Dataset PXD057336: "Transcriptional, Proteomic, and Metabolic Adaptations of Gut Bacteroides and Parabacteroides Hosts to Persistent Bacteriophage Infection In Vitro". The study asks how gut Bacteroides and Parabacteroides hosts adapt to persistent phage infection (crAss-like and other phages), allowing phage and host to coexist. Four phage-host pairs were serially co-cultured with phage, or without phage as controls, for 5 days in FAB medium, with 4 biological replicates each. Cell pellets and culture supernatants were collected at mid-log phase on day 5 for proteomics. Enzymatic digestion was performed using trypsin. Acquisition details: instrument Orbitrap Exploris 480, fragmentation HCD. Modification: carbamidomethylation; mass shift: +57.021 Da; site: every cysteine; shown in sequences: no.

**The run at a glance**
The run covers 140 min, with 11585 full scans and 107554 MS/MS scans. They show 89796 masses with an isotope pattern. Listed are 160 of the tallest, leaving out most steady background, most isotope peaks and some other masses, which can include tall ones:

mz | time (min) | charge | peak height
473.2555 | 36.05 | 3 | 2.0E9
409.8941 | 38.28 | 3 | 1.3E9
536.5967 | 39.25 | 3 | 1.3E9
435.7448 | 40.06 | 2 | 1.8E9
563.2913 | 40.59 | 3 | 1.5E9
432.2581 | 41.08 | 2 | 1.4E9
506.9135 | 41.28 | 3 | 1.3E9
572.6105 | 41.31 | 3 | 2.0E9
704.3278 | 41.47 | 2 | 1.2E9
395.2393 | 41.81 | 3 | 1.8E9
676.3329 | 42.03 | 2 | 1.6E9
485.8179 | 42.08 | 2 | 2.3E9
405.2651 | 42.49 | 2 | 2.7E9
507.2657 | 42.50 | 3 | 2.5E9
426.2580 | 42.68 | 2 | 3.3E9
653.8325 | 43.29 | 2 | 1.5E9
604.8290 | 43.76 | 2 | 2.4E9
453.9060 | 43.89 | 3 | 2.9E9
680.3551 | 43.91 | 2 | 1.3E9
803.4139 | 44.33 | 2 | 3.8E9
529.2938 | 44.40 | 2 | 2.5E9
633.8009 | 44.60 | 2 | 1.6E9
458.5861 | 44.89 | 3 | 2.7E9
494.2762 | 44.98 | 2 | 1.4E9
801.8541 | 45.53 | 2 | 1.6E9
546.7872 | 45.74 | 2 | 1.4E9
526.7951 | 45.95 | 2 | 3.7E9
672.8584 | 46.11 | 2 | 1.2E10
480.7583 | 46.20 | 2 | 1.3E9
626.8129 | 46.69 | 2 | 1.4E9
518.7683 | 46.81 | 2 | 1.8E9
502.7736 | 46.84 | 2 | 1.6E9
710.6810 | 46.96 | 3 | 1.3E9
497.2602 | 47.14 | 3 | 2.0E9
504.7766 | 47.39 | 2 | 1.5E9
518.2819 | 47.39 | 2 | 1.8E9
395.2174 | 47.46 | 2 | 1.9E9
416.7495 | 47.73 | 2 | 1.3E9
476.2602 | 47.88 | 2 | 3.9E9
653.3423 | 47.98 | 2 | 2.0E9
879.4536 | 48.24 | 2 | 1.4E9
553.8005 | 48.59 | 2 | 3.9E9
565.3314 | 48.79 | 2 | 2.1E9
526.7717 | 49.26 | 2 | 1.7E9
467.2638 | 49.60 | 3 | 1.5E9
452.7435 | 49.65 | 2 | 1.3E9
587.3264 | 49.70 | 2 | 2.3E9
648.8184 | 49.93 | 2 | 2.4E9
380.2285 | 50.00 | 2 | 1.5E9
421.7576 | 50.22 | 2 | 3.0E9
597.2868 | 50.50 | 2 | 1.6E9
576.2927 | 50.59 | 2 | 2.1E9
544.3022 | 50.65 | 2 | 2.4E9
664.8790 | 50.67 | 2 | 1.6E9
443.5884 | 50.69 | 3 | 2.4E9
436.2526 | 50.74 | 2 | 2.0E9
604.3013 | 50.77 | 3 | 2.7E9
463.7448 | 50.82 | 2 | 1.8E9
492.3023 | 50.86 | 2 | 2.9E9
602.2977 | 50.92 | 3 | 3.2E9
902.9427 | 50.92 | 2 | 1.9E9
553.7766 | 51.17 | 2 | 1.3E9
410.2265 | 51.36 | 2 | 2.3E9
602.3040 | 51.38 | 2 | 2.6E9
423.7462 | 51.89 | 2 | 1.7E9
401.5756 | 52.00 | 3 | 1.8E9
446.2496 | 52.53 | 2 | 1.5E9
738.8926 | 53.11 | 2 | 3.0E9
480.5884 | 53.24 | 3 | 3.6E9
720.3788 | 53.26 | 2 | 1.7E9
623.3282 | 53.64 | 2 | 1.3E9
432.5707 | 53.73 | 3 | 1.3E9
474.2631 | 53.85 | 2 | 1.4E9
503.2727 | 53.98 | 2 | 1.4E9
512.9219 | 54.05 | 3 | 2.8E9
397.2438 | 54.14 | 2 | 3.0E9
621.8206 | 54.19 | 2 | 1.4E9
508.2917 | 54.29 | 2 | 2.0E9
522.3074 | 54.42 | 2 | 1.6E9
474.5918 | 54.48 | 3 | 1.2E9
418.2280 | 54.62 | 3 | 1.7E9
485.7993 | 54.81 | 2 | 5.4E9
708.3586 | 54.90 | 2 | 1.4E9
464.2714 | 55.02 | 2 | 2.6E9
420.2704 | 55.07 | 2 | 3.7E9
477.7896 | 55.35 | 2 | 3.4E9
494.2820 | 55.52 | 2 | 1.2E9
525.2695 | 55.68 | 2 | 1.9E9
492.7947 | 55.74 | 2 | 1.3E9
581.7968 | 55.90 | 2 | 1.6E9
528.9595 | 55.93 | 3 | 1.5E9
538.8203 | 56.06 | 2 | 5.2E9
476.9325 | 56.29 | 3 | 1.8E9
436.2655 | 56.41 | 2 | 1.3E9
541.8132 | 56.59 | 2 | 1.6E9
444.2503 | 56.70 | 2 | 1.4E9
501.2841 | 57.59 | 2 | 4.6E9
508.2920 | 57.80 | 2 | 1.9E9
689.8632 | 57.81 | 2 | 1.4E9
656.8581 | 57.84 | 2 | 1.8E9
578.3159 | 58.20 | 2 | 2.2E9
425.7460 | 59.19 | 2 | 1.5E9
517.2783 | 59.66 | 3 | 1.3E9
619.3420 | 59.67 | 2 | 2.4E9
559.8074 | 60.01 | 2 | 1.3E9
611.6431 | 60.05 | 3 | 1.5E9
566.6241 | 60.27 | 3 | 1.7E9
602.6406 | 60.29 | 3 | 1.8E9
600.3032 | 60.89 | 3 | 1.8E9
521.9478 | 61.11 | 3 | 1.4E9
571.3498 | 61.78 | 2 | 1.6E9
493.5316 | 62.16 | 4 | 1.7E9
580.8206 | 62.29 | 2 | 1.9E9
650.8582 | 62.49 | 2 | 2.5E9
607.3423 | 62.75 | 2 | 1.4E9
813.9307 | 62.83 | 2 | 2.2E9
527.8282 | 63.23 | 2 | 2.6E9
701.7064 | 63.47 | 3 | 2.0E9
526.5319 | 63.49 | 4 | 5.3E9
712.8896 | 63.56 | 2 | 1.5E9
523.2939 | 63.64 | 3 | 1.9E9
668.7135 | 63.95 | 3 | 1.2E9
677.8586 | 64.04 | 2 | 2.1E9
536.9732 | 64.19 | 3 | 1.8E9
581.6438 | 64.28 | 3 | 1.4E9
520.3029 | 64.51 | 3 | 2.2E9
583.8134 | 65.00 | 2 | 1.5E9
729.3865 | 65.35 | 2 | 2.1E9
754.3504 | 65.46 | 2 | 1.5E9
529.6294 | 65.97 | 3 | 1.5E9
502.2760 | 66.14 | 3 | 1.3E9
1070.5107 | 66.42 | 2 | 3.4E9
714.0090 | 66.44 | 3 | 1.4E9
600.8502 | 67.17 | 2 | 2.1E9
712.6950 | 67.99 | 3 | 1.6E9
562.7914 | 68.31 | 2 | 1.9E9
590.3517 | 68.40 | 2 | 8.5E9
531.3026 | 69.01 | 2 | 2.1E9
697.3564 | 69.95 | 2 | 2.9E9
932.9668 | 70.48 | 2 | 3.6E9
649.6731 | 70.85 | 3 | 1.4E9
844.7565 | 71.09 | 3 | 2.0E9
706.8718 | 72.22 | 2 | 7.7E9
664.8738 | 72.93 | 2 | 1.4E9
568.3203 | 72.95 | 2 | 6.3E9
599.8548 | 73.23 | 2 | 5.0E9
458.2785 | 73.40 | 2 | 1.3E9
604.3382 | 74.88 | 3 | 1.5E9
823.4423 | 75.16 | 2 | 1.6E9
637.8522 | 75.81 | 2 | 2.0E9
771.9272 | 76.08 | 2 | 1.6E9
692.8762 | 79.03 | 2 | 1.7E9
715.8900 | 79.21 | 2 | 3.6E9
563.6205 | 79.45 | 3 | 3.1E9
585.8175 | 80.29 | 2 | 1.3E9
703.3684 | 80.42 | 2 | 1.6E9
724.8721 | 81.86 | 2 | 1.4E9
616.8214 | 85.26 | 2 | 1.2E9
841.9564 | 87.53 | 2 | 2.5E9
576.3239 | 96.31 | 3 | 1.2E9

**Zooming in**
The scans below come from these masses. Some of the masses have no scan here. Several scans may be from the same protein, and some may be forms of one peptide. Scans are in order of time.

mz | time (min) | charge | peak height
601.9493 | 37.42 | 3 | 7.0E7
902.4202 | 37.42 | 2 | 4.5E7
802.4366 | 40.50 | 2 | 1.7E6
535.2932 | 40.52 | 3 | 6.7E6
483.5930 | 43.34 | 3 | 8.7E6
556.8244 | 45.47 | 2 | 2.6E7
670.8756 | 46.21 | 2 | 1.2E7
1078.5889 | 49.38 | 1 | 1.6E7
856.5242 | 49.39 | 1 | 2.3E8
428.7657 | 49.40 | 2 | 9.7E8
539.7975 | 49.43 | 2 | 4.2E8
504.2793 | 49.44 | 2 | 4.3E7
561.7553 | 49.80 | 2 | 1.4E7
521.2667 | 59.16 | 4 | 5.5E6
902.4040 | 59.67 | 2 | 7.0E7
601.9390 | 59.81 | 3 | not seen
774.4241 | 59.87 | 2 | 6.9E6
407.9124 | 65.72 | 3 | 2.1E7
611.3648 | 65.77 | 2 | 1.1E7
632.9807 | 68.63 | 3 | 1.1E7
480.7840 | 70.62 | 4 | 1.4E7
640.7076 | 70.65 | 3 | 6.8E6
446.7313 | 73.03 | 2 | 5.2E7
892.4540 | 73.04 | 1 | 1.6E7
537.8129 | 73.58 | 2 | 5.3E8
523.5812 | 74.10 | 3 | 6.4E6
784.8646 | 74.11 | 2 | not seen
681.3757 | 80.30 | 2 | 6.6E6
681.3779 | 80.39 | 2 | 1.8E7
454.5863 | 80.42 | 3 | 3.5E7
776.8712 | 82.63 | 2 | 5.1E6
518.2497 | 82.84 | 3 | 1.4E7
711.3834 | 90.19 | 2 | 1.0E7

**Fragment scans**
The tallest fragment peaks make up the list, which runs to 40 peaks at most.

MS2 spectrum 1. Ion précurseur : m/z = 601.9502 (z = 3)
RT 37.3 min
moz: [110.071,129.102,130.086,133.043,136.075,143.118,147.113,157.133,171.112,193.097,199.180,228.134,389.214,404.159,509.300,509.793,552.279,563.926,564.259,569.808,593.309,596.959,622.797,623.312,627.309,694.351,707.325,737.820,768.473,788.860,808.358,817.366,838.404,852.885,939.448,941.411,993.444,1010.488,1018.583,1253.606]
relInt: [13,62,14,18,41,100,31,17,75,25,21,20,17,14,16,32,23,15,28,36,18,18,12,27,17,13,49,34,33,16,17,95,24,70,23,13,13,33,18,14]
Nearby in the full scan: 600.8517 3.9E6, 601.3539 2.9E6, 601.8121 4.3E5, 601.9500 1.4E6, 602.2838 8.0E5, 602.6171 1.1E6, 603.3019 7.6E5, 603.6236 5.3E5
Proposed peptides:
- VAGYCDKATGSAAYNQK	99%
Protein: OmpA family protein (DWX27_06550, A0A3E4I2T6, Bacteroides intestinalis)
Fragment annotation:
129.102 → y1-H2O
130.086 → y1-NH3
133.043 → Imm-C(cam)
136.075 → Imm-Y
143.118 → a2
147.113 → y1
171.112 → b2
228.134 → b3
389.214 → y3
404.159 → internal CDK
552.279 → y4
623.312 → y5
627.309 → y12 2+
694.351 → y6
707.325 → y13 2+
788.860 → y14 2+
808.358 → y15-H2O 2+
817.366 → y15 2+
838.404 → y8
852.885 → y16 2+
939.448 → y9
1010.488 → y10
1253.606 → y12

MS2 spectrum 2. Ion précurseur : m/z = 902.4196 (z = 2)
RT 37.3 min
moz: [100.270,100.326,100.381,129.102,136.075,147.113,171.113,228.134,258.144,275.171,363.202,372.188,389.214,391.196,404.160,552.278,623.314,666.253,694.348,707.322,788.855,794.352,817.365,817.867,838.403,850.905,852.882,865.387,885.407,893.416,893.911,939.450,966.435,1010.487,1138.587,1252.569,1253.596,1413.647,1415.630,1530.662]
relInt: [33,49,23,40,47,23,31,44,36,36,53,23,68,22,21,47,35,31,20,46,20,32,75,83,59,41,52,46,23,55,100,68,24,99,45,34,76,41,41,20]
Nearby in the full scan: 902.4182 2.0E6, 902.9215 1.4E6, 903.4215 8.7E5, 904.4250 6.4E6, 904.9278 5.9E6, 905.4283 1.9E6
Same neutral mass as scan 1, at another charge and at about the same time. The peaks in common include that scan's y6, y8, y9, y10, y13 2+, y14 2+, y15 2+ and y16 2+.
Proposed peptides:
- VAGYCDKATGSAAYNQK	99%
Protein: OmpA family protein (DWX27_06550, A0A3E4I2T6, Bacteroides intestinalis)
Fragment annotation:
129.102 → y1-H2O
136.075 → Imm-Y
147.113 → y1
171.113 → b2
228.134 → b3
258.144 → y2-NH3
275.171 → y2
363.202 → a4
372.188 → y3-NH3
389.214 → y3
391.196 → b4
404.160 → internal CDK
552.278 → y4
623.314 → y5
666.253 → b6
694.348 → y6
707.322 → y13 2+
788.855 → y14 2+
794.352 → b7
817.365 → y15 2+
817.867 → y15 2+ M+1
838.403 → y8
852.882 → y16 2+
865.387 → b8
893.416 → p-H2O 2+
893.911 → p-NH3 2+
939.450 → y9
966.435 → b9
1010.487 → y10
1138.587 → y11
1252.569 → b13
1413.647 → y13
1415.630 → b14

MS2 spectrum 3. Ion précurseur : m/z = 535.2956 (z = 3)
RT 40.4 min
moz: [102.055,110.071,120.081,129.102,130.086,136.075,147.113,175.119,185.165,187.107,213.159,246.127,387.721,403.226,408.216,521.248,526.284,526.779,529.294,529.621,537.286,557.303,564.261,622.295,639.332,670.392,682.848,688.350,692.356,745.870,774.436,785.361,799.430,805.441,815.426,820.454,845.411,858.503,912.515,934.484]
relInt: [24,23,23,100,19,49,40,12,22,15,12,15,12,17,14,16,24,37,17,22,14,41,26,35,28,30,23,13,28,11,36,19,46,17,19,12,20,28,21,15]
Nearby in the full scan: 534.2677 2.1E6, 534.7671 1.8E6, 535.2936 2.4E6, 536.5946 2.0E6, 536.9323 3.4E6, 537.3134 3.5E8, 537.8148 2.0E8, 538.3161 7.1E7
Proposed peptides:
- RLTEGIELKNESSK	90%
Protein: Thiamine-monophosphate kinase (thiL, A0A3E4KQN7, Bacteroides intestinalis)
Fragment annotation:
102.055 → Imm-E
129.102 → y1-H2O
130.086 → y1-NH3
147.113 → y1
403.226 → y7 2+
529.294 → p-H2O 3+
529.621 → p-NH3 3+
557.303 → b5
564.261 → y5
670.392 → b6
692.356 → y6
799.430 → b7
805.441 → y7
912.515 → b8
934.484 → y8

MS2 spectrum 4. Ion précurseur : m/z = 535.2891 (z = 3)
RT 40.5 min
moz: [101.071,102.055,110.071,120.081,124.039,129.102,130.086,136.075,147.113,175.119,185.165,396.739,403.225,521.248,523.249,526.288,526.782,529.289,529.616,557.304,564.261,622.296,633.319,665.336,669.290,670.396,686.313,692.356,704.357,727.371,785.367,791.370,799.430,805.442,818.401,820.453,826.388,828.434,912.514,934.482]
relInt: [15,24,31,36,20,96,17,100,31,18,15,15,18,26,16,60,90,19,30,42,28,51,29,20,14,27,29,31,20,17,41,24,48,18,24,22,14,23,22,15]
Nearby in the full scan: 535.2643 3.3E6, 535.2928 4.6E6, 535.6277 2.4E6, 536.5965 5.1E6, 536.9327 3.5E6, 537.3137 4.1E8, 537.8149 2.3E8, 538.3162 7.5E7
Same precursor as scan 3 and at about the same time. Shared peaks include scan 3's b7, b8, y1, y5, y6, y7, y7 2+ and y8.
Proposed peptides:
- RLTEGIELKNESSK	90%
Protein: Thiamine-monophosphate kinase (thiL, A0A3E4KQN7, Bacteroides intestinalis)
Fragment annotation:
102.055 → Imm-E
129.102 → y1-H2O
130.086 → y1-NH3
147.113 → y1
403.225 → y7 2+
529.289 → p-H2O 3+
529.616 → p-NH3 3+
557.304 → b5
564.261 → y5
692.356 → y6
799.430 → b7
805.442 → y7
912.514 → b8
934.482 → y8

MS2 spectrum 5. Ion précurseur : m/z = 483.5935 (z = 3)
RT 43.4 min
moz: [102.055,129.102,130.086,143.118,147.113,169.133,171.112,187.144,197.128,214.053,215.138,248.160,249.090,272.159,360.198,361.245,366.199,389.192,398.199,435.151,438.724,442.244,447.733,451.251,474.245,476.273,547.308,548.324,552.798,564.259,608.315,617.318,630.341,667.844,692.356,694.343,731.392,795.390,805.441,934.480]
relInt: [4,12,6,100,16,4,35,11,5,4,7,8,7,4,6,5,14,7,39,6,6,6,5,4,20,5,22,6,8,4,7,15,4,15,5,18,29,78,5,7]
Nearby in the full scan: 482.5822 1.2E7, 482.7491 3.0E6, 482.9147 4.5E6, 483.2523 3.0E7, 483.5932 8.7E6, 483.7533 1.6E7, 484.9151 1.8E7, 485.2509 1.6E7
Proposed peptides:
- LTEGIELKNESSK selected as M+1	99%
Protein: Thiamine-monophosphate kinase (thiL, A0A3E4KQN7, Bacteroides intestinalis)
Fragment annotation:
102.055 → Imm-E
129.102 → y1-H2O
130.086 → y1-NH3
147.113 → y1
187.144 → a2
197.128 → b2-H2O
215.138 → b2
552.798 → y10 2+
564.259 → y5
608.315 → y11-H2O 2+
617.318 → y11 2+
667.844 → y12 2+
692.356 → y6
805.441 → y7
934.480 → y8

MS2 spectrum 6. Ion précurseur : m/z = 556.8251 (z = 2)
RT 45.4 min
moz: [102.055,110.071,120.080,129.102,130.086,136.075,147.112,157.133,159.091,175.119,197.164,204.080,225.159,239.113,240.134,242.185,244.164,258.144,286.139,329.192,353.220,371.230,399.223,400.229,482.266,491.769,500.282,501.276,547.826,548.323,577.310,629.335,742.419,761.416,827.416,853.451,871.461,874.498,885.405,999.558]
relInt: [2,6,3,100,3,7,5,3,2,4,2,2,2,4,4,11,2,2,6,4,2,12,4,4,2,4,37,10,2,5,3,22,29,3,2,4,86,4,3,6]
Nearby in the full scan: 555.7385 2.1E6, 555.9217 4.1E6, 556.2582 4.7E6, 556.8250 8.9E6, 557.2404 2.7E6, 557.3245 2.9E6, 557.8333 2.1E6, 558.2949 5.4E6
Proposed peptides:
- IKEIQTAGPR	99%
Protein: OmpA family protein (DWX27_06550, A0A3E4I2T6, Bacteroides intestinalis)
Fragment annotation:
102.055 → Imm-E
175.119 → y1
225.159 → b2-NH3
240.134 → internal KE-H2O
242.185 → b2
258.144 → internal KE
329.192 → y3
353.220 → b3-H2O
371.230 → b3
400.229 → y4
491.769 → y9-NH3 2+
500.282 → y9 2+
501.276 → y5
629.335 → y6
742.419 → y7
853.451 → y8-H2O
871.461 → y8
999.558 → y9

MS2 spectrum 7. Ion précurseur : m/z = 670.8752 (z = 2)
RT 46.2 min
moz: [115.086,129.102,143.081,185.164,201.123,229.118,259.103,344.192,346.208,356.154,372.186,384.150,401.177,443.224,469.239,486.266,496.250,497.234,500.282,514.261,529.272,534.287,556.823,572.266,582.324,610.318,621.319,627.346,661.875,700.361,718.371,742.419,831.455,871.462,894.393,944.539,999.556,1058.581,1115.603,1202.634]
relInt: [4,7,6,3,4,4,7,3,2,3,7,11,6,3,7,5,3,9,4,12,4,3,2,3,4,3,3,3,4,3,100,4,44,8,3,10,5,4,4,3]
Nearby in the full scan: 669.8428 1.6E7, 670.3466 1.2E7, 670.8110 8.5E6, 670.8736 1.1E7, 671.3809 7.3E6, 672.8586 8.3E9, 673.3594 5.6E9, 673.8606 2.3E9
Against scan 6, this peptide measures about 228.10 Da heavier. Recurring here: scan 6's y7, y8, y9 and y9 2+.
Proposed peptides:
- EVIKEIQTAGPR	90%
Protein: OmpA family protein (DWX27_06550, A0A3E4I2T6, Bacteroides intestinalis)
Fragment annotation:
201.123 → a2
229.118 → b2
500.282 → y9 2+
556.823 → y10 2+
661.875 → p-H2O 2+
742.419 → y7
871.462 → y8
999.556 → y9

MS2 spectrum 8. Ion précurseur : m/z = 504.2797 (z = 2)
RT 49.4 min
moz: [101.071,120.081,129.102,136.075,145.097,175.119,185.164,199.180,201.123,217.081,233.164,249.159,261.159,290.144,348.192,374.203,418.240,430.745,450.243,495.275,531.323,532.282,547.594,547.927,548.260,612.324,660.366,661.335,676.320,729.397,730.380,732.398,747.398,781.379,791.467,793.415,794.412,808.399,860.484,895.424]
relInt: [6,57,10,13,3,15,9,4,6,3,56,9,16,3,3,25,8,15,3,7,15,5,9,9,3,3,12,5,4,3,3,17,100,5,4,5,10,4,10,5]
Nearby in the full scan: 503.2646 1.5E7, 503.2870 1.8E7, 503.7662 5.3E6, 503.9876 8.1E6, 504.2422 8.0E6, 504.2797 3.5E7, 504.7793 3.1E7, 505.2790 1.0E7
Proposed peptides:
- FLSEIKDR	99%
Protein: Uncharacterized protein (DWX27_04365, A0A412PGV5, Bacteroides intestinalis)
Fragment annotation:
120.081 → Imm-F
175.119 → y1
201.123 → internal LS
217.081 → internal SE
233.164 → a2
261.159 → b2
290.144 → y2
348.192 → b3
374.203 → y6 2+
418.240 → y3
430.745 → y7 2+
495.275 → p-H2O 2+
531.323 → y4
660.366 → y5
747.398 → y6
860.484 → y7

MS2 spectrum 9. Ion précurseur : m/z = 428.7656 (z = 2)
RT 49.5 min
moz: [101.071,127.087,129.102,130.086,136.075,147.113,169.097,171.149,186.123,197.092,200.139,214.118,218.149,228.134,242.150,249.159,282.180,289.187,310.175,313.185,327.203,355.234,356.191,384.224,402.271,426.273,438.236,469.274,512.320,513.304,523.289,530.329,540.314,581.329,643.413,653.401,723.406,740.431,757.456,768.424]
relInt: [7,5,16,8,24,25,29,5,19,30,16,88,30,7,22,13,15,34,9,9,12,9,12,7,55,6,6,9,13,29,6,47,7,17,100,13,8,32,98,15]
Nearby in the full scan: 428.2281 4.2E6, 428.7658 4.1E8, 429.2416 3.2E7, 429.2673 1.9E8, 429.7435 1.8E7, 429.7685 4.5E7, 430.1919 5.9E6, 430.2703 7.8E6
Proposed peptides:
- VNIQLAAK	99%
Protein: OmpA family protein (DWX27_06550, A0A3E4I2T6, Bacteroides intestinalis)
Fragment annotation:
101.071 → Imm-Q
129.102 → y1-H2O
130.086 → y1-NH3
147.113 → y1
186.123 → a2
197.092 → b2-NH3
200.139 → y2-H2O
214.118 → b2
218.149 → y2
228.134 → internal NI
242.150 → internal IQ
289.187 → y3
310.175 → b3-NH3
313.185 → internal QLA
327.203 → b3
355.234 → internal IQL
356.191 → internal NIQ
384.224 → internal QLAA
402.271 → y4
426.273 → internal IQLA
438.236 → b4-NH3
469.274 → internal NIQL
513.304 → y5-NH3
530.329 → y5
643.413 → y6
740.431 → y7-NH3
757.456 → y7

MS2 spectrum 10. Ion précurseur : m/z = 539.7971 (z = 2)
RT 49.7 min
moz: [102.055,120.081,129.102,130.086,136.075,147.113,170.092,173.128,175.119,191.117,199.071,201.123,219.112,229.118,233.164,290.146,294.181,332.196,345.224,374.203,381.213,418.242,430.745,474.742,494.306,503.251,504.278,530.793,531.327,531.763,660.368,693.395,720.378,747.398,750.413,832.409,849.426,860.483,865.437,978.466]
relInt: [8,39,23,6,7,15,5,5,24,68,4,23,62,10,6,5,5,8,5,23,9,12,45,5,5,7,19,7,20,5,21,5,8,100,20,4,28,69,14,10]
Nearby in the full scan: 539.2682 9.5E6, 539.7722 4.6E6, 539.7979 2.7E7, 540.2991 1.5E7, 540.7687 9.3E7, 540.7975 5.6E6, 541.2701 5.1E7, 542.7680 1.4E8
Relative to scan 8, this peptide measures about 71.03 Da heavier. The two peak together, so the shorter may have broken off the longer in the ion source. Shared peaks include that scan's y2, y3, y4, y5, y6, y6 2+, y7 and y7 2+. Shifted by that mass: that scan's b2 to 332.196 (b3 here).
Proposed peptides:
- AFLSEIKDR	99%
Protein: Uncharacterized protein (DWX27_04365, A0A412PGV5, Bacteroides intestinalis)
Fragment annotation:
102.055 → Imm-E
120.081 → Imm-F
173.128 → internal LS-CO
175.119 → y1
191.117 → a2
201.123 → internal LS
219.112 → b2
290.146 → y2
332.196 → b3
374.203 → y6 2+
418.242 → y3
430.745 → y7 2+
504.278 → y8 2+
530.793 → p-H2O 2+
531.327 → y4
660.368 → y5
747.398 → y6
860.483 → y7
Likely interfering peptide: GGTDGAQLSFK, 2+, precursor 540.77. Ions: y1 147.113, y2 294.181, y3 381.213, y6 693.395, y7 750.413, y8 865.437

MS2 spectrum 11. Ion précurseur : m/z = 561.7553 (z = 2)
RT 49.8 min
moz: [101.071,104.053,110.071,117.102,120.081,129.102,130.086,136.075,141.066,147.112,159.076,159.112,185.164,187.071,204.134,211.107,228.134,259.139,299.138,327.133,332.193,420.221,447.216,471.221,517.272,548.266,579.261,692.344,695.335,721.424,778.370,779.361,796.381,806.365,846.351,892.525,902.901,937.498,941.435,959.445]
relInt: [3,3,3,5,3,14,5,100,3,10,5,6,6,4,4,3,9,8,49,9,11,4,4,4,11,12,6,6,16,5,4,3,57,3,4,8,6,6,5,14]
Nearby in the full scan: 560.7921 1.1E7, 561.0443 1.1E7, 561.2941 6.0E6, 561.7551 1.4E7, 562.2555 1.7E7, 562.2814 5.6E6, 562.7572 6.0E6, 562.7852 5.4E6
Proposed peptides:
- YYTFTDGQK	99%
Protein: Uncharacterized protein (DWX27_04365, A0A412PGV5, Bacteroides intestinalis)
Fragment annotation:
101.071 → Imm-Q
120.081 → Imm-F
129.102 → y1-H2O
130.086 → y1-NH3
136.075 → Imm-Y
147.112 → y1
299.138 → a2
327.133 → b2
332.193 → y3
447.216 → y4
471.221 → y8-H2O 2+
548.266 → y5
695.335 → y6
778.370 → y7-H2O
779.361 → y7-NH3
796.381 → y7
941.435 → y8-H2O
959.445 → y8

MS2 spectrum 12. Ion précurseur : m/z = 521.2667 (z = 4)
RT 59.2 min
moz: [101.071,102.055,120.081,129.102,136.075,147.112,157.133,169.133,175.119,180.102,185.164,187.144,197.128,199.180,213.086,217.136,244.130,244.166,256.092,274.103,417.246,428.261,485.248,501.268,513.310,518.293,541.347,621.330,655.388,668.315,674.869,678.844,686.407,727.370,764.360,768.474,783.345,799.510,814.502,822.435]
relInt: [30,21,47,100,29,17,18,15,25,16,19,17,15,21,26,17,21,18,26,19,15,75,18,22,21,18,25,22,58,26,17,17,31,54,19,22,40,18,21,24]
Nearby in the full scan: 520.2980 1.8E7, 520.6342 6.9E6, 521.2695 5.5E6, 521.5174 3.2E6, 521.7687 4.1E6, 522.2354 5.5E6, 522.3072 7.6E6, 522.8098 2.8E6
Proposed peptides:
- GKTDVQPDFSGKEYLLER	90%
Protein: Thiamine-monophosphate kinase (thiL, A0A3E4KQN7, Bacteroides intestinalis)
Fragment annotation:
101.071 → Imm-Q
102.055 → Imm-E
120.081 → Imm-F
136.075 → Imm-Y
175.119 → y1
417.246 → y3
485.248 → y12 3+
501.268 → b5
621.330 → y10 2+
678.844 → y11 2+
727.370 → y12 2+
822.435 → y6
Likely interfering peptide: GSELNLPVGR, 2+, precursor 521.29. Ions: b3 274.103, y4 428.261, y5 541.347, y6 655.388, y7 768.474

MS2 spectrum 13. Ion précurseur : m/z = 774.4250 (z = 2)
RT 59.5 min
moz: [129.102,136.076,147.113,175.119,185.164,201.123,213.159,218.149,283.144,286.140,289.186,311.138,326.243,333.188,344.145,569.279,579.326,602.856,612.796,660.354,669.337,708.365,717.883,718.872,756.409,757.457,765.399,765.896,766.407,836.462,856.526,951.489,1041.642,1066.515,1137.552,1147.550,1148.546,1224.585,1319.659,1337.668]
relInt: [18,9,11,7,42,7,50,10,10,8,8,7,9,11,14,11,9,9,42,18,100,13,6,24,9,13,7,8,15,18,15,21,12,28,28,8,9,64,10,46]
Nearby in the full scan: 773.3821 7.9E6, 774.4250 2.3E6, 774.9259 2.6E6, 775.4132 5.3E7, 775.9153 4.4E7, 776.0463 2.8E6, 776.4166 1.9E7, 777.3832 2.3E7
Relative to scan 9, the neutral mass is about 691.32 Da heavier. Shared peaks include that scan's y1, y2, y3 and y7.
Proposed peptides:
- LDDYGKVNIQLAAK	99%
Protein: OmpA family protein (DWX27_06550, A0A3E4I2T6, Bacteroides intestinalis)
Fragment annotation:
129.102 → y1-H2O
136.076 → Imm-Y
147.113 → y1
201.123 → a2
218.149 → y2
289.186 → y3
344.145 → b3
602.856 → y11 2+
717.883 → y13 2+
757.457 → y7
856.526 → y8
1041.642 → y10
Likely interfering peptide: LVLSADDKEFVGTR, 2+, precursor 775.41. Ions: y1 175.119, b2 213.159, b3 326.243, y3 333.188, y5 579.326, y6 708.365, y7 836.462, y8 951.489, y9 1066.515, y10 1137.552, y11 1224.585, y12 1337.668

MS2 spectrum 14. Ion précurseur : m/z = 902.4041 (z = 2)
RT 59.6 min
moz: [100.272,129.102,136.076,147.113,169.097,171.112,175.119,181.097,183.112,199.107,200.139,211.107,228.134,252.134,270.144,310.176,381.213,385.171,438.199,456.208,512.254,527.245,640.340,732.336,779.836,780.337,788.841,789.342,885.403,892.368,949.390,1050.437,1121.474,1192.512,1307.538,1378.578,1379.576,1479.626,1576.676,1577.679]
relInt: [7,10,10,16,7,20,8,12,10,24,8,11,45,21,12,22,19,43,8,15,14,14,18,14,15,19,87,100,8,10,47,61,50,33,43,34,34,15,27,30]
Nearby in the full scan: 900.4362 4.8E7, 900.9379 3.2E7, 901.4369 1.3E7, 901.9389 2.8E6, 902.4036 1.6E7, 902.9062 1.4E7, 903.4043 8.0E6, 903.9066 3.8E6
Proposed peptides:
- INPTADAATGCGYMAYK	99%
Protein: Uncharacterized protein (DWX27_04365, A0A412PGV5, Bacteroides intestinalis)
Fragment annotation:
129.102 → y1-H2O
136.076 → Imm-Y
147.113 → y1
171.112 → internal PT-CO
181.097 → internal PT-H2O
199.107 → internal PT
200.139 → a2
211.107 → b2-NH3
228.134 → b2
252.134 → internal PTA-H2O
270.144 → internal PTA
310.176 → y2
381.213 → y3
385.171 → internal PTAD
456.208 → internal PTADA
512.254 → y4
527.245 → internal PTADAA
732.336 → y6
779.836 → y15-H2O 2+
780.337 → y15-H2O 2+ M+1
788.841 → y15 2+
789.342 → y15 2+ M+1
892.368 → y7
949.390 → y8
1050.437 → y9
1121.474 → y10
1192.512 → y11
1307.538 → y12
1378.578 → y13
1379.576 → y13 M+1
1479.626 → y14
1576.676 → y15
1577.679 → y15 M+1

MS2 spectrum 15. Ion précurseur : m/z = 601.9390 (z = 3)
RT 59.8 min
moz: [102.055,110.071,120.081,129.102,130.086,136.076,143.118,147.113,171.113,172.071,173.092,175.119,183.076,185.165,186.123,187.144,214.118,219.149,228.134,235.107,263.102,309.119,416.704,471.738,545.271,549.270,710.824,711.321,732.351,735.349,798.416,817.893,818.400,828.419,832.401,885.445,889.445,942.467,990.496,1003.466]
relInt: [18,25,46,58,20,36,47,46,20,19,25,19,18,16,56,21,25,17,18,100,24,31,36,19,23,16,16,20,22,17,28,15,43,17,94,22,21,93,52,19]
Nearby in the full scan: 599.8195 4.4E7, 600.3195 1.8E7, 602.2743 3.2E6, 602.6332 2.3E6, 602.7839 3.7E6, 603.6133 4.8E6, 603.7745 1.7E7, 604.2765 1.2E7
Same neutral mass as scan 14, in a different charge state and at about the same time. Shared peaks include that scan's b2, y1 and y6.
Proposed peptides:
- INPTADAATGCGYMAYK	60%
Protein: Uncharacterized protein (DWX27_04365, A0A412PGV5, Bacteroides intestinalis), if the peptide is right
Fragment annotation:
129.102 → y1-H2O
130.086 → y1-NH3
136.076 → Imm-Y
147.113 → y1
228.134 → b2
732.351 → y6

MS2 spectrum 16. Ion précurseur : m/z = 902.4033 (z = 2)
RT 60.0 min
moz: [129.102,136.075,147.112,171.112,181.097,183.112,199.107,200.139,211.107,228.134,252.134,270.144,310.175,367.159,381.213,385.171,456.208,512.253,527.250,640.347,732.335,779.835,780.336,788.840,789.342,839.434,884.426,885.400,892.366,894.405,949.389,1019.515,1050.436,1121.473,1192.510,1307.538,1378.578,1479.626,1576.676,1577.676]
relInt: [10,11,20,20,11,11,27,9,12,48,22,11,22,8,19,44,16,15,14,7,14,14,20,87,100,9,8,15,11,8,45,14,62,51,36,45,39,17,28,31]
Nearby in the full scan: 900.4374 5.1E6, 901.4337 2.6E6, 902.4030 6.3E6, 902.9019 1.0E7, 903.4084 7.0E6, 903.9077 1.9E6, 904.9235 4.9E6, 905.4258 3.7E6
Same precursor as scan 14 and at about the same time. Shared peaks include that scan's y9, y10, y11, y12, y13, y14, y15 and y15 2+.
Proposed peptides:
- INPTADAATGCGYMAYK	99%
Protein: Uncharacterized protein (DWX27_04365, A0A412PGV5, Bacteroides intestinalis)
Fragment annotation:
129.102 → y1-H2O
136.075 → Imm-Y
147.112 → y1
171.112 → internal PT-CO
181.097 → internal PT-H2O
199.107 → internal PT
200.139 → a2
211.107 → b2-NH3
228.134 → b2
252.134 → internal PTA-H2O
270.144 → internal PTA
310.175 → y2
381.213 → y3
385.171 → internal PTAD
456.208 → internal PTADA
512.253 → y4
732.335 → y6
779.835 → y15-H2O 2+
780.336 → y15-H2O 2+ M+1
788.840 → y15 2+
789.342 → y15 2+ M+1
892.366 → y7
949.389 → y8
1050.436 → y9
1121.473 → y10
1192.510 → y11
1307.538 → y12
1378.578 → y13
1479.626 → y14
1576.676 → y15
1577.676 → y15 M+1

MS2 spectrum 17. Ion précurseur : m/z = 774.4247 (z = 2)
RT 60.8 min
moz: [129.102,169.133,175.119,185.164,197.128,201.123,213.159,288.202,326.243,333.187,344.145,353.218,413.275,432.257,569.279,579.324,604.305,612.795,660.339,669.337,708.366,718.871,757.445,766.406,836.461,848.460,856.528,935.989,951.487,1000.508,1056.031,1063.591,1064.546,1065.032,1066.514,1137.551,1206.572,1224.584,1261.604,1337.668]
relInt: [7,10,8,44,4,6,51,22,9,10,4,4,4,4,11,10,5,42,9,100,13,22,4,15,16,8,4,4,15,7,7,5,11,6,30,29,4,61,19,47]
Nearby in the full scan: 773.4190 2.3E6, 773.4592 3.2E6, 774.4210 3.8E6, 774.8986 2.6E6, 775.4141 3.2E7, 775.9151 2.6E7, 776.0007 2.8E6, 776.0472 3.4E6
Same precursor as scan 13. Shared peaks include that scan's b3, y7 and y8.
Proposed peptides:
- LDDYGKVNIQLAAK	60%
Protein: OmpA family protein (DWX27_06550, A0A3E4I2T6, Bacteroides intestinalis), if the peptide is right
Fragment annotation:
129.102 → y1-H2O
201.123 → a2
344.145 → b3
757.445 → y7
856.528 → y8
1000.508 → b9-H2O
Likely interfering peptide: LVLSADDKEFVGTR, 2+, precursor 775.41. Ions: y1 175.119, b2 213.159, b3 326.243, y3 333.187, b4 413.275, y4 432.257, y5 579.324, y6 708.366, y7 836.461, y8 951.487, y9 1066.514, y10 1137.551, y11 1224.584, y12 1337.668

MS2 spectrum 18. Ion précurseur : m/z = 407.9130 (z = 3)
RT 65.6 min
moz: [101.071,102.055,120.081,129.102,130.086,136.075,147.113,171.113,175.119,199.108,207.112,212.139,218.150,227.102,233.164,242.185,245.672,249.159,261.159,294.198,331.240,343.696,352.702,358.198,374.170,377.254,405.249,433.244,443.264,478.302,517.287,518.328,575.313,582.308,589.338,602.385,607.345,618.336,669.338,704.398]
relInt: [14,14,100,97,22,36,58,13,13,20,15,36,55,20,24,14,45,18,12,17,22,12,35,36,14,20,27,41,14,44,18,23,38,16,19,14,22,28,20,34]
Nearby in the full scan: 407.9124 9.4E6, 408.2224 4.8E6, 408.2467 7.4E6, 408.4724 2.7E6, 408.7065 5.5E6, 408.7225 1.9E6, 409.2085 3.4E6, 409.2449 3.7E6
Proposed peptides:
- IKYIPEFIAK	99%
Protein: Uncharacterized protein (DWX27_04365, A0A412PGV5, Bacteroides intestinalis)
Fragment annotation:
102.055 → Imm-E
120.081 → Imm-F
129.102 → y1-H2O
130.086 → y1-NH3
136.075 → Imm-Y
147.113 → y1
199.108 → internal PE-CO
218.150 → y2
227.102 → internal PE
233.164 → internal FI-CO
242.185 → b2
261.159 → internal FI
343.696 → y6-H2O 2+
352.702 → y6 2+
374.170 → internal PEF
377.254 → a3
405.249 → b3
478.302 → y4
518.328 → b4
589.338 → y5-H2O
607.345 → y5
704.398 → y6

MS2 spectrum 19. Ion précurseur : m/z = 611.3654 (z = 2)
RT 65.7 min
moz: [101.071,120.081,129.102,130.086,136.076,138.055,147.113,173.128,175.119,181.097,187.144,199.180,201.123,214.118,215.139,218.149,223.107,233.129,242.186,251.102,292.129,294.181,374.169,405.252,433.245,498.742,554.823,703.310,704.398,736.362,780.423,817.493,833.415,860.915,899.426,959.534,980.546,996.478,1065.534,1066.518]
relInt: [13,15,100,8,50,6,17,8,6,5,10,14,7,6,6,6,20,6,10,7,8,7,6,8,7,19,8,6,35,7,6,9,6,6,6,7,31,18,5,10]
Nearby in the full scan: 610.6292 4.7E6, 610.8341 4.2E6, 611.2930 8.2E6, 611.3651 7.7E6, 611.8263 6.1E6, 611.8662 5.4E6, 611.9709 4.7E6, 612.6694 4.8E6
The same neutral mass as scan 18, in a different charge state and at about the same time. The peaks in common include scan 18's b2, b3, y1, y2 and y6.
Proposed peptides:
- IKYIPEFIAK	99%
Protein: Uncharacterized protein (DWX27_04365, A0A412PGV5, Bacteroides intestinalis)
Fragment annotation:
120.081 → Imm-F
129.102 → y1-H2O
130.086 → y1-NH3
136.076 → Imm-Y
147.113 → y1
201.123 → y2-NH3
218.149 → y2
242.186 → b2
374.169 → internal PEF
405.252 → b3
554.823 → y9 2+
704.398 → y6
980.546 → y8

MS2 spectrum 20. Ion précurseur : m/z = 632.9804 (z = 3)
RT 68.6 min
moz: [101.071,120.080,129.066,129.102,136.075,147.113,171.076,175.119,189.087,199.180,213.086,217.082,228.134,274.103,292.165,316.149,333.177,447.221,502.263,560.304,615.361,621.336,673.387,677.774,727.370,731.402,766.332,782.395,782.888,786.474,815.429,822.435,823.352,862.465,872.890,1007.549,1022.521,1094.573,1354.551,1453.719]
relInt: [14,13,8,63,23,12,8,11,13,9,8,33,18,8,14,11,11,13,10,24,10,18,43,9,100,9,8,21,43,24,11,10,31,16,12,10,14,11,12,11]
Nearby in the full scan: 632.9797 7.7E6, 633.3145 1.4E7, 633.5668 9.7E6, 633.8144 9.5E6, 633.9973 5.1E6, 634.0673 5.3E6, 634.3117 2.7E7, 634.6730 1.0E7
Compared with scan 12, the neutral mass is about 185.12 Da lighter. The peaks in common include that scan's y1, y6, y10 2+ and y12 2+. Moved by the same mass: that scan's b5 to 316.149 (b3 here).
Proposed peptides:
- TDVQPDFSGKEYLLER	99%
Protein: Thiamine-monophosphate kinase (thiL, A0A3E4KQN7, Bacteroides intestinalis)
Fragment annotation:
101.071 → Imm-Q
120.080 → Imm-F
136.075 → Imm-Y
175.119 → y1
189.087 → a2
213.086 → internal PD
217.082 → b2
228.134 → internal VQ
316.149 → b3
621.336 → y10 2+
727.370 → y12 2+
782.395 → y13-H2O 2+
782.888 → y13-NH3 2+
822.435 → y6
1007.549 → y8
1094.573 → y9
1453.719 → y12
Likely interfering peptide: YKPNFTPHVDCGDNVIIINADK, 4+, precursor 633.31. Ions: y1 147.113, b2 292.165, y3 333.177, y4 447.221, y5 560.304, y6 673.387, y7 786.474

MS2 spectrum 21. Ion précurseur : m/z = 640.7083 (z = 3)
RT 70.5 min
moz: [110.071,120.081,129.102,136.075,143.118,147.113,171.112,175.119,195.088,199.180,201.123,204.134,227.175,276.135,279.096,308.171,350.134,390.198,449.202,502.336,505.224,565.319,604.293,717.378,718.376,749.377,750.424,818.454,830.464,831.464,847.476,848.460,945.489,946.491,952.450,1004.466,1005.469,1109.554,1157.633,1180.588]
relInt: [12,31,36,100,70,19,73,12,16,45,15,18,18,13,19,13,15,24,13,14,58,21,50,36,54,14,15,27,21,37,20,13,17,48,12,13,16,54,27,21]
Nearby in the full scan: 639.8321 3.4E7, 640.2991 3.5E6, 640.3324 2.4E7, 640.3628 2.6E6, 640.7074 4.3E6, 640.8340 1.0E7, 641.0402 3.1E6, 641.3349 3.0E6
Proposed peptides:
- LIGHITKPELGCVLITR	90%
Protein: Thiamine-monophosphate kinase (thiL, A0A3E4KQN7, Bacteroides intestinalis)
Fragment annotation:
110.071 → Imm-H
175.119 → y1
199.180 → a2
227.175 → b2
502.336 → y4
565.319 → y15 3+
818.454 → y7
847.476 → y15 2+
1157.633 → y10

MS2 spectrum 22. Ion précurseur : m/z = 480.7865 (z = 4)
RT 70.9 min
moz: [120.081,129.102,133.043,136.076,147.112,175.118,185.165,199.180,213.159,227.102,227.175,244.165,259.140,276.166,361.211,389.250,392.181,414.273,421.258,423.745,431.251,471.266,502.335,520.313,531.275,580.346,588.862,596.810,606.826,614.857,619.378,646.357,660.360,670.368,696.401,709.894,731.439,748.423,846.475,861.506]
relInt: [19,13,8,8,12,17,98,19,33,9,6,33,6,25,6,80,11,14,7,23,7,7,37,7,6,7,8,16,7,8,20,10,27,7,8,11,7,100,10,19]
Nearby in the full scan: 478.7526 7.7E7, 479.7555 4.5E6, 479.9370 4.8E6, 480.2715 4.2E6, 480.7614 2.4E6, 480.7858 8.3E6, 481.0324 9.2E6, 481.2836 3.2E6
The same neutral mass as scan 21, at another charge and at about the same time. Recurring here: scan 21's b2, y1 and y4.
Proposed peptides:
- LIGHITKPELGCVLITR	90%
Protein: Thiamine-monophosphate kinase (thiL, A0A3E4KQN7, Bacteroides intestinalis)
Fragment annotation:
133.043 → Imm-C(cam)
175.118 → y1
199.180 → a2
227.175 → b2
259.140 → y2-NH3
276.166 → y2
389.250 → y3
421.258 → b4
502.335 → y4
580.346 → b11 2+
660.360 → b12 2+
709.894 → b13 2+

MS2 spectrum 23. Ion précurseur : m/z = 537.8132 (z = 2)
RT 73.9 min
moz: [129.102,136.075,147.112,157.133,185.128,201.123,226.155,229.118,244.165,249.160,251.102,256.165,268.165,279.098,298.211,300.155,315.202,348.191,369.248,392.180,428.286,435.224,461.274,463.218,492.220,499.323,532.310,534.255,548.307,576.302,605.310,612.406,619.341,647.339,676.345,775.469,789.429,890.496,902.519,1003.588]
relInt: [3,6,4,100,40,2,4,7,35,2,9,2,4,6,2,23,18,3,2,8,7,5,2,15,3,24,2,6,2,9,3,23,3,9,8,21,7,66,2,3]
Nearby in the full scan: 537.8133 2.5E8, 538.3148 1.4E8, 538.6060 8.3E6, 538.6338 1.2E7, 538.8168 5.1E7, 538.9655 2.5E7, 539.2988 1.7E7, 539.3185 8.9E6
Proposed peptides:
- ALDYIALAPK	99%
Protein: Uncharacterized protein (DWX27_04365, A0A412PGV5, Bacteroides intestinalis)
Fragment annotation:
129.102 → y1-H2O
136.075 → Imm-Y
147.112 → y1
157.133 → a2
185.128 → b2
201.123 → internal LD-CO
226.155 → y2-H2O
229.118 → internal LD
244.165 → y2
251.102 → internal DY-CO
256.165 → internal ALA
279.098 → internal DY
298.211 → internal IAL
300.155 → b3
315.202 → y3
348.191 → internal YIA
369.248 → internal IALA
392.180 → internal LDY
428.286 → y4
435.224 → a4
461.274 → internal YIAL
463.218 → b4
499.323 → y5
548.307 → a5
576.302 → b5
612.406 → y6
619.341 → a6
647.339 → b6
775.469 → y7
890.496 → y8
1003.588 → y9

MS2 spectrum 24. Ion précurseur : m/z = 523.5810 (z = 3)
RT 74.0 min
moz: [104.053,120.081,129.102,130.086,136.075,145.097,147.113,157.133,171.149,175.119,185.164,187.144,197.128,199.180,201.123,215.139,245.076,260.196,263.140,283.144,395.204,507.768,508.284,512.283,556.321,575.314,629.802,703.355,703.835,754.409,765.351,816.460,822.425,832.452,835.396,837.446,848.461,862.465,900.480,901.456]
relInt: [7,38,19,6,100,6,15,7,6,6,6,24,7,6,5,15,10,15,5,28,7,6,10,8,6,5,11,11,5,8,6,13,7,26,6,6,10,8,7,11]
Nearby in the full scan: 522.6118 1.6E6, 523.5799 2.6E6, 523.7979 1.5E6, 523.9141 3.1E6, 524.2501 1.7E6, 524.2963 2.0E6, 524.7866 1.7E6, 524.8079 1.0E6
Proposed peptides:
- YFDELM(ox)ELHDLK	99%
Protein: Uncharacterized protein (DWX27_04365, A0A412PGV5, Bacteroides intestinalis)
Fragment annotation:
104.053 → Imm-M
120.081 → Imm-F
129.102 → y1-H2O
130.086 → y1-NH3
136.075 → Imm-Y
147.113 → y1
245.076 → internal DE
260.196 → y2
283.144 → a2
507.768 → y8 2+
512.283 → y4
629.802 → y10 2+
754.409 → y6
837.446 → y7-CH4SO

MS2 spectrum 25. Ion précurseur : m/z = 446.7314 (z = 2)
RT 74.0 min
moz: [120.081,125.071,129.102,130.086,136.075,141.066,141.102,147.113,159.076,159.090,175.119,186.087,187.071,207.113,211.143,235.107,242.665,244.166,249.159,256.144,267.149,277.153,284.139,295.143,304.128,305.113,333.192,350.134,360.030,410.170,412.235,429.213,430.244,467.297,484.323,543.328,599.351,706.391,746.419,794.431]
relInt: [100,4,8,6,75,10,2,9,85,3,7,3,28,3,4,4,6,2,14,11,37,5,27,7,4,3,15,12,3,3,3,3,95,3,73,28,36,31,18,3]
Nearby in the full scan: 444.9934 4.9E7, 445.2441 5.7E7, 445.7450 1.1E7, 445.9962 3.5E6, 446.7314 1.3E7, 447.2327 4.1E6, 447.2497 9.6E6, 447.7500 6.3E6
Proposed peptides:
- DAYLPWK	99%
Protein: Uncharacterized protein (DWX27_04365, A0A412PGV5, Bacteroides intestinalis)
Fragment annotation:
129.102 → y1-H2O
130.086 → y1-NH3
136.075 → Imm-Y
147.113 → y1
159.076 → a2
159.090 → Imm-W
187.071 → b2
207.113 → internal AY-CO
211.143 → internal LP
235.107 → internal AY
249.159 → internal YL-CO
256.144 → internal PW-CO
277.153 → internal YL
284.139 → internal PW
333.192 → y2
350.134 → b3
412.235 → y3-H2O
430.244 → y3
543.328 → y4
706.391 → y5
Likely interfering peptide: FFDPVLR, 2+, precursor 447.25. Ions: y1 175.119, b2 295.143, b3 410.170, y4 484.323, y5 599.351, y6 746.419

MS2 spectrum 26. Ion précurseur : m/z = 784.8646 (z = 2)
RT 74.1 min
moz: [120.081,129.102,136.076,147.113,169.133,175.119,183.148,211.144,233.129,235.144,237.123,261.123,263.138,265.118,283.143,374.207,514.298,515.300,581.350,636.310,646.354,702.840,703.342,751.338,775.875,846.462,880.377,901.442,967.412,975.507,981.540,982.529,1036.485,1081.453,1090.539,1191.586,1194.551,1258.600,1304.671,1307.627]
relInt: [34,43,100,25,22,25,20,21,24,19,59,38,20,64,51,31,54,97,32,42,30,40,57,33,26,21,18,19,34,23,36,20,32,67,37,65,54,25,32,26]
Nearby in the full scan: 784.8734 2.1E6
Proposed peptides:
- YFDELM(ox)ELHDLK	90%
Protein: Uncharacterized protein (DWX27_04365, A0A412PGV5, Bacteroides intestinalis)
Fragment annotation:
120.081 → Imm-F
129.102 → y1-H2O
136.076 → Imm-Y
147.113 → y1
283.143 → a2
703.342 → y11 2+
775.875 → p-H2O 2+
880.377 → b7-CH4SO
901.442 → y7
1258.600 → y10
Likely interfering peptide: TYLTDETVSELAAR, 2+, precursor 784.89. Ions: y1 175.119, b2 265.118, y6 646.354, y8 846.462, y9 975.507, y10 1090.539, y11 1191.586, y12 1304.671

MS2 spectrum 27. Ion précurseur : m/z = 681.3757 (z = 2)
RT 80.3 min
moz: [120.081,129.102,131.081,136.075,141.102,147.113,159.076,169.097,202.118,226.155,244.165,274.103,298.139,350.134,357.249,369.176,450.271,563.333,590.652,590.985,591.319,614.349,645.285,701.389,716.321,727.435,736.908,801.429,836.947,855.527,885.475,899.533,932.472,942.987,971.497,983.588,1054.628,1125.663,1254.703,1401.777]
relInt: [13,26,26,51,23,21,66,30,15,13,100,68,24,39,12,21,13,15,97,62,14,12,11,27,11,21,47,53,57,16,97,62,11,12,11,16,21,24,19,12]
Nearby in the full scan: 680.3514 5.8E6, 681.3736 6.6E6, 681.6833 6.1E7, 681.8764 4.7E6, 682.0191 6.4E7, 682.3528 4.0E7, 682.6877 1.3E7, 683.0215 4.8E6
Against scan 25, the neutral mass is about 469.29 Da heavier. Recurring here: that scan's b3 and y1. Shifted by that mass: scan 25's y3 to 899.533 (y7 here).
Proposed peptides:
- DAYLPWKEVLK	90%
Protein: Uncharacterized protein (DWX27_04365, A0A412PGV5, Bacteroides intestinalis)
Fragment annotation:
129.102 → y1-H2O
136.075 → Imm-Y
147.113 → y1
159.076 → a2
350.134 → b3
450.271 → y7 2+
899.533 → y7
Likely interfering peptide: TGDPAEAFEAAQKLQELPK, 3+, precursor 681.68. Ions: y2 244.165, b3 274.103, y3 357.249, y5 614.349, y6 727.435, y7 855.527, y8 983.588, y9 1054.628, y10 1125.663, y11 1254.703, y12 1401.777

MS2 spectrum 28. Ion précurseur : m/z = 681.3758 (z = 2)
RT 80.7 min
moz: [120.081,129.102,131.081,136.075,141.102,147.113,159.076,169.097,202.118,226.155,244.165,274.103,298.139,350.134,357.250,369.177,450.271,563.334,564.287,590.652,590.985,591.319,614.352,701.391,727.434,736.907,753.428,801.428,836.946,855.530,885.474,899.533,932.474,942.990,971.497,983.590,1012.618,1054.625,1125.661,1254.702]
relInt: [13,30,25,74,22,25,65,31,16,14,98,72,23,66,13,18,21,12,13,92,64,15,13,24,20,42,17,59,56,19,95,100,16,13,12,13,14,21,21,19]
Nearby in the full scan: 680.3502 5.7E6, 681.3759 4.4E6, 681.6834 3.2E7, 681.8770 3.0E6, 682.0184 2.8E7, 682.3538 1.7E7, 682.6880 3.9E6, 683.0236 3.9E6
Same precursor as scan 27 and at about the same time. The peaks in common include scan 27's b3, y1, y7 and y7 2+.
Proposed peptides:
- DAYLPWKEVLK	90%
Protein: Uncharacterized protein (DWX27_04365, A0A412PGV5, Bacteroides intestinalis)
Fragment annotation:
129.102 → y1-H2O
136.075 → Imm-Y
147.113 → y1
159.076 → a2
350.134 → b3
450.271 → y7 2+
753.428 → internal PWKEVL
899.533 → y7
1012.618 → y8
Likely interfering peptide: TGDPAEAFEAAQKLQELPK, 3+, precursor 681.68. Ions: y2 244.165, b3 274.103, y3 357.250, y5 614.352, y6 727.434, y7 855.530, y8 983.590, y9 1054.625, y10 1125.661, y11 1254.702

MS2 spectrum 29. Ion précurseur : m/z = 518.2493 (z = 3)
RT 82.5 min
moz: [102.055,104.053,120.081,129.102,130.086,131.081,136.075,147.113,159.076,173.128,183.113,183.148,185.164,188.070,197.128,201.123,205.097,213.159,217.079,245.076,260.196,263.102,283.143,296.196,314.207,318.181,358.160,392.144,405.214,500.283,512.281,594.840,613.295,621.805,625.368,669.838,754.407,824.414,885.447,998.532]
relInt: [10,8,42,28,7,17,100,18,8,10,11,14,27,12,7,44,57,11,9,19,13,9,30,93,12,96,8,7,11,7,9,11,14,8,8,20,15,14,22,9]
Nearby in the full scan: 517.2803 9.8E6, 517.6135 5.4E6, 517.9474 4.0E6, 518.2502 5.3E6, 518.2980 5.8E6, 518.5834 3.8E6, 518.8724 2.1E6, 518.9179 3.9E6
Compared with scan 24, this peptide measures about 16.00 Da lighter. Recurring here: that scan's y1, y2, y4 and y6. Moved by the same mass, divided by the ion's charge: scan 24's y10 2+ to 621.805.
Proposed peptides:
- YFDELMELHDLK	99%
Protein: Uncharacterized protein (DWX27_04365, A0A412PGV5, Bacteroides intestinalis)
Fragment annotation:
102.055 → Imm-E
104.053 → Imm-M
120.081 → Imm-F
129.102 → y1-H2O
130.086 → y1-NH3
136.075 → Imm-Y
147.113 → y1
260.196 → y2
283.143 → a2
358.160 → internal DEL
392.144 → internal FDE
512.281 → y4
613.295 → y10-NH3 2+
621.805 → y10 2+
625.368 → y5
754.407 → y6
885.447 → y7
998.532 → y8

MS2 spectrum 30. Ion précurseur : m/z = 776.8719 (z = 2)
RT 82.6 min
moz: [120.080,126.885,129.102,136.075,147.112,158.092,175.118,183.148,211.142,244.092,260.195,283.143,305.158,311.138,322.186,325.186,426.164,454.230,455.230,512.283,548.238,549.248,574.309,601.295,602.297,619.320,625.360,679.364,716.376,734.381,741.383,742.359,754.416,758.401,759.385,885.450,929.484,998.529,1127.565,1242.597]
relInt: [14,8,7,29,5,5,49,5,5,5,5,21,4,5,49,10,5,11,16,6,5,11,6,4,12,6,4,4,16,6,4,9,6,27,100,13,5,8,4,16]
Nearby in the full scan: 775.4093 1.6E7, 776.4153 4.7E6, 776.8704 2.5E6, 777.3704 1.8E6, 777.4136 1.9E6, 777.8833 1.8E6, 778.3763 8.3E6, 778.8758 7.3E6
The same neutral mass as scan 29, in a different charge state and at about the same time. Shared peaks include that scan's y1, y2, y4, y5, y6, y7 and y8.
Proposed peptides:
- YFDELMELHDLK	99%
Protein: Uncharacterized protein (DWX27_04365, A0A412PGV5, Bacteroides intestinalis)
Fragment annotation:
120.080 → Imm-F
129.102 → y1-H2O
136.075 → Imm-Y
147.112 → y1
260.195 → y2
283.143 → a2
311.138 → b2
426.164 → b3
512.283 → y4
625.360 → y5
754.416 → y6
885.450 → y7
998.529 → y8
1127.565 → y9
1242.597 → y10

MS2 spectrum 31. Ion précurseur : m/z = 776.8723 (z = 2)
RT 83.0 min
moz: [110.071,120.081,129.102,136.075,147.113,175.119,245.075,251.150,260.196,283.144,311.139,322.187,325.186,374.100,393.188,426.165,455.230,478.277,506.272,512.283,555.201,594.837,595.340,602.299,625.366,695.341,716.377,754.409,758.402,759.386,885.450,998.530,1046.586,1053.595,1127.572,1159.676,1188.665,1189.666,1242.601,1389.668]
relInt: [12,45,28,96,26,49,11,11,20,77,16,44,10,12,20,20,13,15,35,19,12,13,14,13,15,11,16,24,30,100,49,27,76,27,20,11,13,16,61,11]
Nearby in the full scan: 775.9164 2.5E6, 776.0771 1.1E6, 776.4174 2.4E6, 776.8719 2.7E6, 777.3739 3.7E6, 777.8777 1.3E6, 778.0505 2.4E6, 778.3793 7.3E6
The same precursor as scan 30 and at about the same time. Recurring here: that scan's y2, y4, y5, y6, y7, y8, y9 and y10.
Proposed peptides:
- YFDELMELHDLK	99%
Protein: Uncharacterized protein (DWX27_04365, A0A412PGV5, Bacteroides intestinalis)
Fragment annotation:
110.071 → Imm-H
120.081 → Imm-F
129.102 → y1-H2O
136.075 → Imm-Y
147.113 → y1
245.075 → internal DE
251.150 → internal LH
260.196 → y2
283.144 → a2
311.139 → b2
426.165 → b3
512.283 → y4
625.366 → y5
695.341 → y11 2+
754.409 → y6
885.450 → y7
998.530 → y8
1127.572 → y9
1242.601 → y10
1389.668 → y11

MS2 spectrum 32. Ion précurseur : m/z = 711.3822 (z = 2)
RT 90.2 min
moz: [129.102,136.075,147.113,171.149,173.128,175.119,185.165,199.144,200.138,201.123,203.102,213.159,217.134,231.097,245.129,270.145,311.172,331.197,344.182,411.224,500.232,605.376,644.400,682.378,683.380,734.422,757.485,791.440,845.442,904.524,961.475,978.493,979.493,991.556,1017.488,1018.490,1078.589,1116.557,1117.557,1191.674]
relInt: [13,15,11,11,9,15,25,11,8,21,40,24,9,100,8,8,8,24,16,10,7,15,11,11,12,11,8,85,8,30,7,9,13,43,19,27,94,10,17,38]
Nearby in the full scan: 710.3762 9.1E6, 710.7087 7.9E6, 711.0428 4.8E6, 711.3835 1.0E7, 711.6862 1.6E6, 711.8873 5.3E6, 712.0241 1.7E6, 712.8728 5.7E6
Proposed peptides:
- TEISSLGEFGLIR	99%
Protein: Thiamine-monophosphate kinase (thiL, A0A3E4KQN7, Bacteroides intestinalis)
Fragment annotation:
173.128 → internal IS-CO
175.119 → y1
201.123 → internal IS
203.102 → a2
231.097 → b2
344.182 → b3
500.232 → b5-H2O
605.376 → y5
734.422 → y6
791.440 → y7
904.524 → y8
991.556 → y9
1078.589 → y10
1116.557 → b11-H2O
1191.674 → y11
Likely interfering peptide: IVISQANSTVVGDYGTITYK, 3+, precursor 710.38. Ions: y1 147.113, b2 213.159, y3 411.224, y6 682.378, y7 845.442, y9 1017.488

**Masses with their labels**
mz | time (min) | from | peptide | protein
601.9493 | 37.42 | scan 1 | VAGYCDKATGSAAYNQK | OmpA family protein (A0A3E4I2T6)
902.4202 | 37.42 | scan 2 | VAGYCDKATGSAAYNQK | OmpA family protein (A0A3E4I2T6)
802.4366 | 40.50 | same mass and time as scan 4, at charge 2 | RLTEGIELKNESSK | thiL
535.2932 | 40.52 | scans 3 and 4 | RLTEGIELKNESSK | thiL
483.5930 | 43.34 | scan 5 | LTEGIELKNESSK selected as M+1 | thiL
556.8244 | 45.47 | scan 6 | IKEIQTAGPR | OmpA family protein (A0A3E4I2T6)
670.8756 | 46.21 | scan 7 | EVIKEIQTAGPR | OmpA family protein (A0A3E4I2T6)
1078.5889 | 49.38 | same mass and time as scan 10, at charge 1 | AFLSEIKDR | Uncharacterized protein (A0A412PGV5)
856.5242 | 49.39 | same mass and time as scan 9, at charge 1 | VNIQLAAK | OmpA family protein (A0A3E4I2T6)
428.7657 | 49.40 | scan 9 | VNIQLAAK | OmpA family protein (A0A3E4I2T6)
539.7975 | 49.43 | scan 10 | AFLSEIKDR | Uncharacterized protein (A0A412PGV5)
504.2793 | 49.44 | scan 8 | FLSEIKDR | Uncharacterized protein (A0A412PGV5)
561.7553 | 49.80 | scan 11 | YYTFTDGQK | Uncharacterized protein (A0A412PGV5)
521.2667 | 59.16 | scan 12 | GKTDVQPDFSGKEYLLER | thiL
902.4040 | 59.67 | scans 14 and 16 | INPTADAATGCGYMAYK | Uncharacterized protein (A0A412PGV5)
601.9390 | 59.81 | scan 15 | INPTADAATGCGYMAYK (uncertain) | Uncharacterized protein (A0A412PGV5), if the peptide is right
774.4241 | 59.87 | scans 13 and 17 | LDDYGKVNIQLAAK | OmpA family protein (A0A3E4I2T6)
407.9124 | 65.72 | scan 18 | IKYIPEFIAK | Uncharacterized protein (A0A412PGV5)
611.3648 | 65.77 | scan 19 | IKYIPEFIAK | Uncharacterized protein (A0A412PGV5)
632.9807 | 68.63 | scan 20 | TDVQPDFSGKEYLLER | thiL
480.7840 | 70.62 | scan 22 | LIGHITKPELGCVLITR | thiL
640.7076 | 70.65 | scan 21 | LIGHITKPELGCVLITR | thiL
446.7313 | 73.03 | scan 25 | DAYLPWK | Uncharacterized protein (A0A412PGV5)
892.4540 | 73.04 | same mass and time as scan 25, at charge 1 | DAYLPWK | Uncharacterized protein (A0A412PGV5)
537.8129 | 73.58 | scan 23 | ALDYIALAPK | Uncharacterized protein (A0A412PGV5)
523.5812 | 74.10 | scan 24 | YFDELM(ox)ELHDLK | Uncharacterized protein (A0A412PGV5)
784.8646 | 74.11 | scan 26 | YFDELM(ox)ELHDLK | Uncharacterized protein (A0A412PGV5)
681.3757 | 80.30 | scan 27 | DAYLPWKEVLK | Uncharacterized protein (A0A412PGV5)
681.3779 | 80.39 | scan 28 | DAYLPWKEVLK | Uncharacterized protein (A0A412PGV5)
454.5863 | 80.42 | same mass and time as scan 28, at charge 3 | DAYLPWKEVLK | Uncharacterized protein (A0A412PGV5)
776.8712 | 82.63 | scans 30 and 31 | YFDELMELHDLK | Uncharacterized protein (A0A412PGV5)
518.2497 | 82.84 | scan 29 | YFDELMELHDLK | Uncharacterized protein (A0A412PGV5)
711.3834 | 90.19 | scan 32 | TEISSLGEFGLIR | thiL

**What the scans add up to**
- Scans 1, 2, 6, 7, 9 and 13: 5 peptides of OmpA family protein (DWX27_06550, A0A3E4I2T6, Bacteroides intestinalis). These scans cover residues 275-286, 297-310 and 322-338 of its 385 residues. Scan 17 may belong here too.
- Scans 3, 4, 5, 12, 20, 21, 22 and 32: 6 peptides of Thiamine-monophosphate kinase (thiL, A0A3E4KQN7, Bacteroides intestinalis). These scans cover residues 3-29, 189-206 and 309-325 of its 350 residues.
- Scans 8, 10, 11, 14, 16, 18, 19, 23, 24, 25, 26, 27, 28, 29, 30 and 31: 9 peptides of Uncharacterized protein (DWX27_04365, A0A412PGV5, Bacteroides intestinalis). These scans cover residues 44-54, 61-69, 73-81, 89-110, 126-135 and 277-293 of its 441 residues. Scan 15 may belong here too.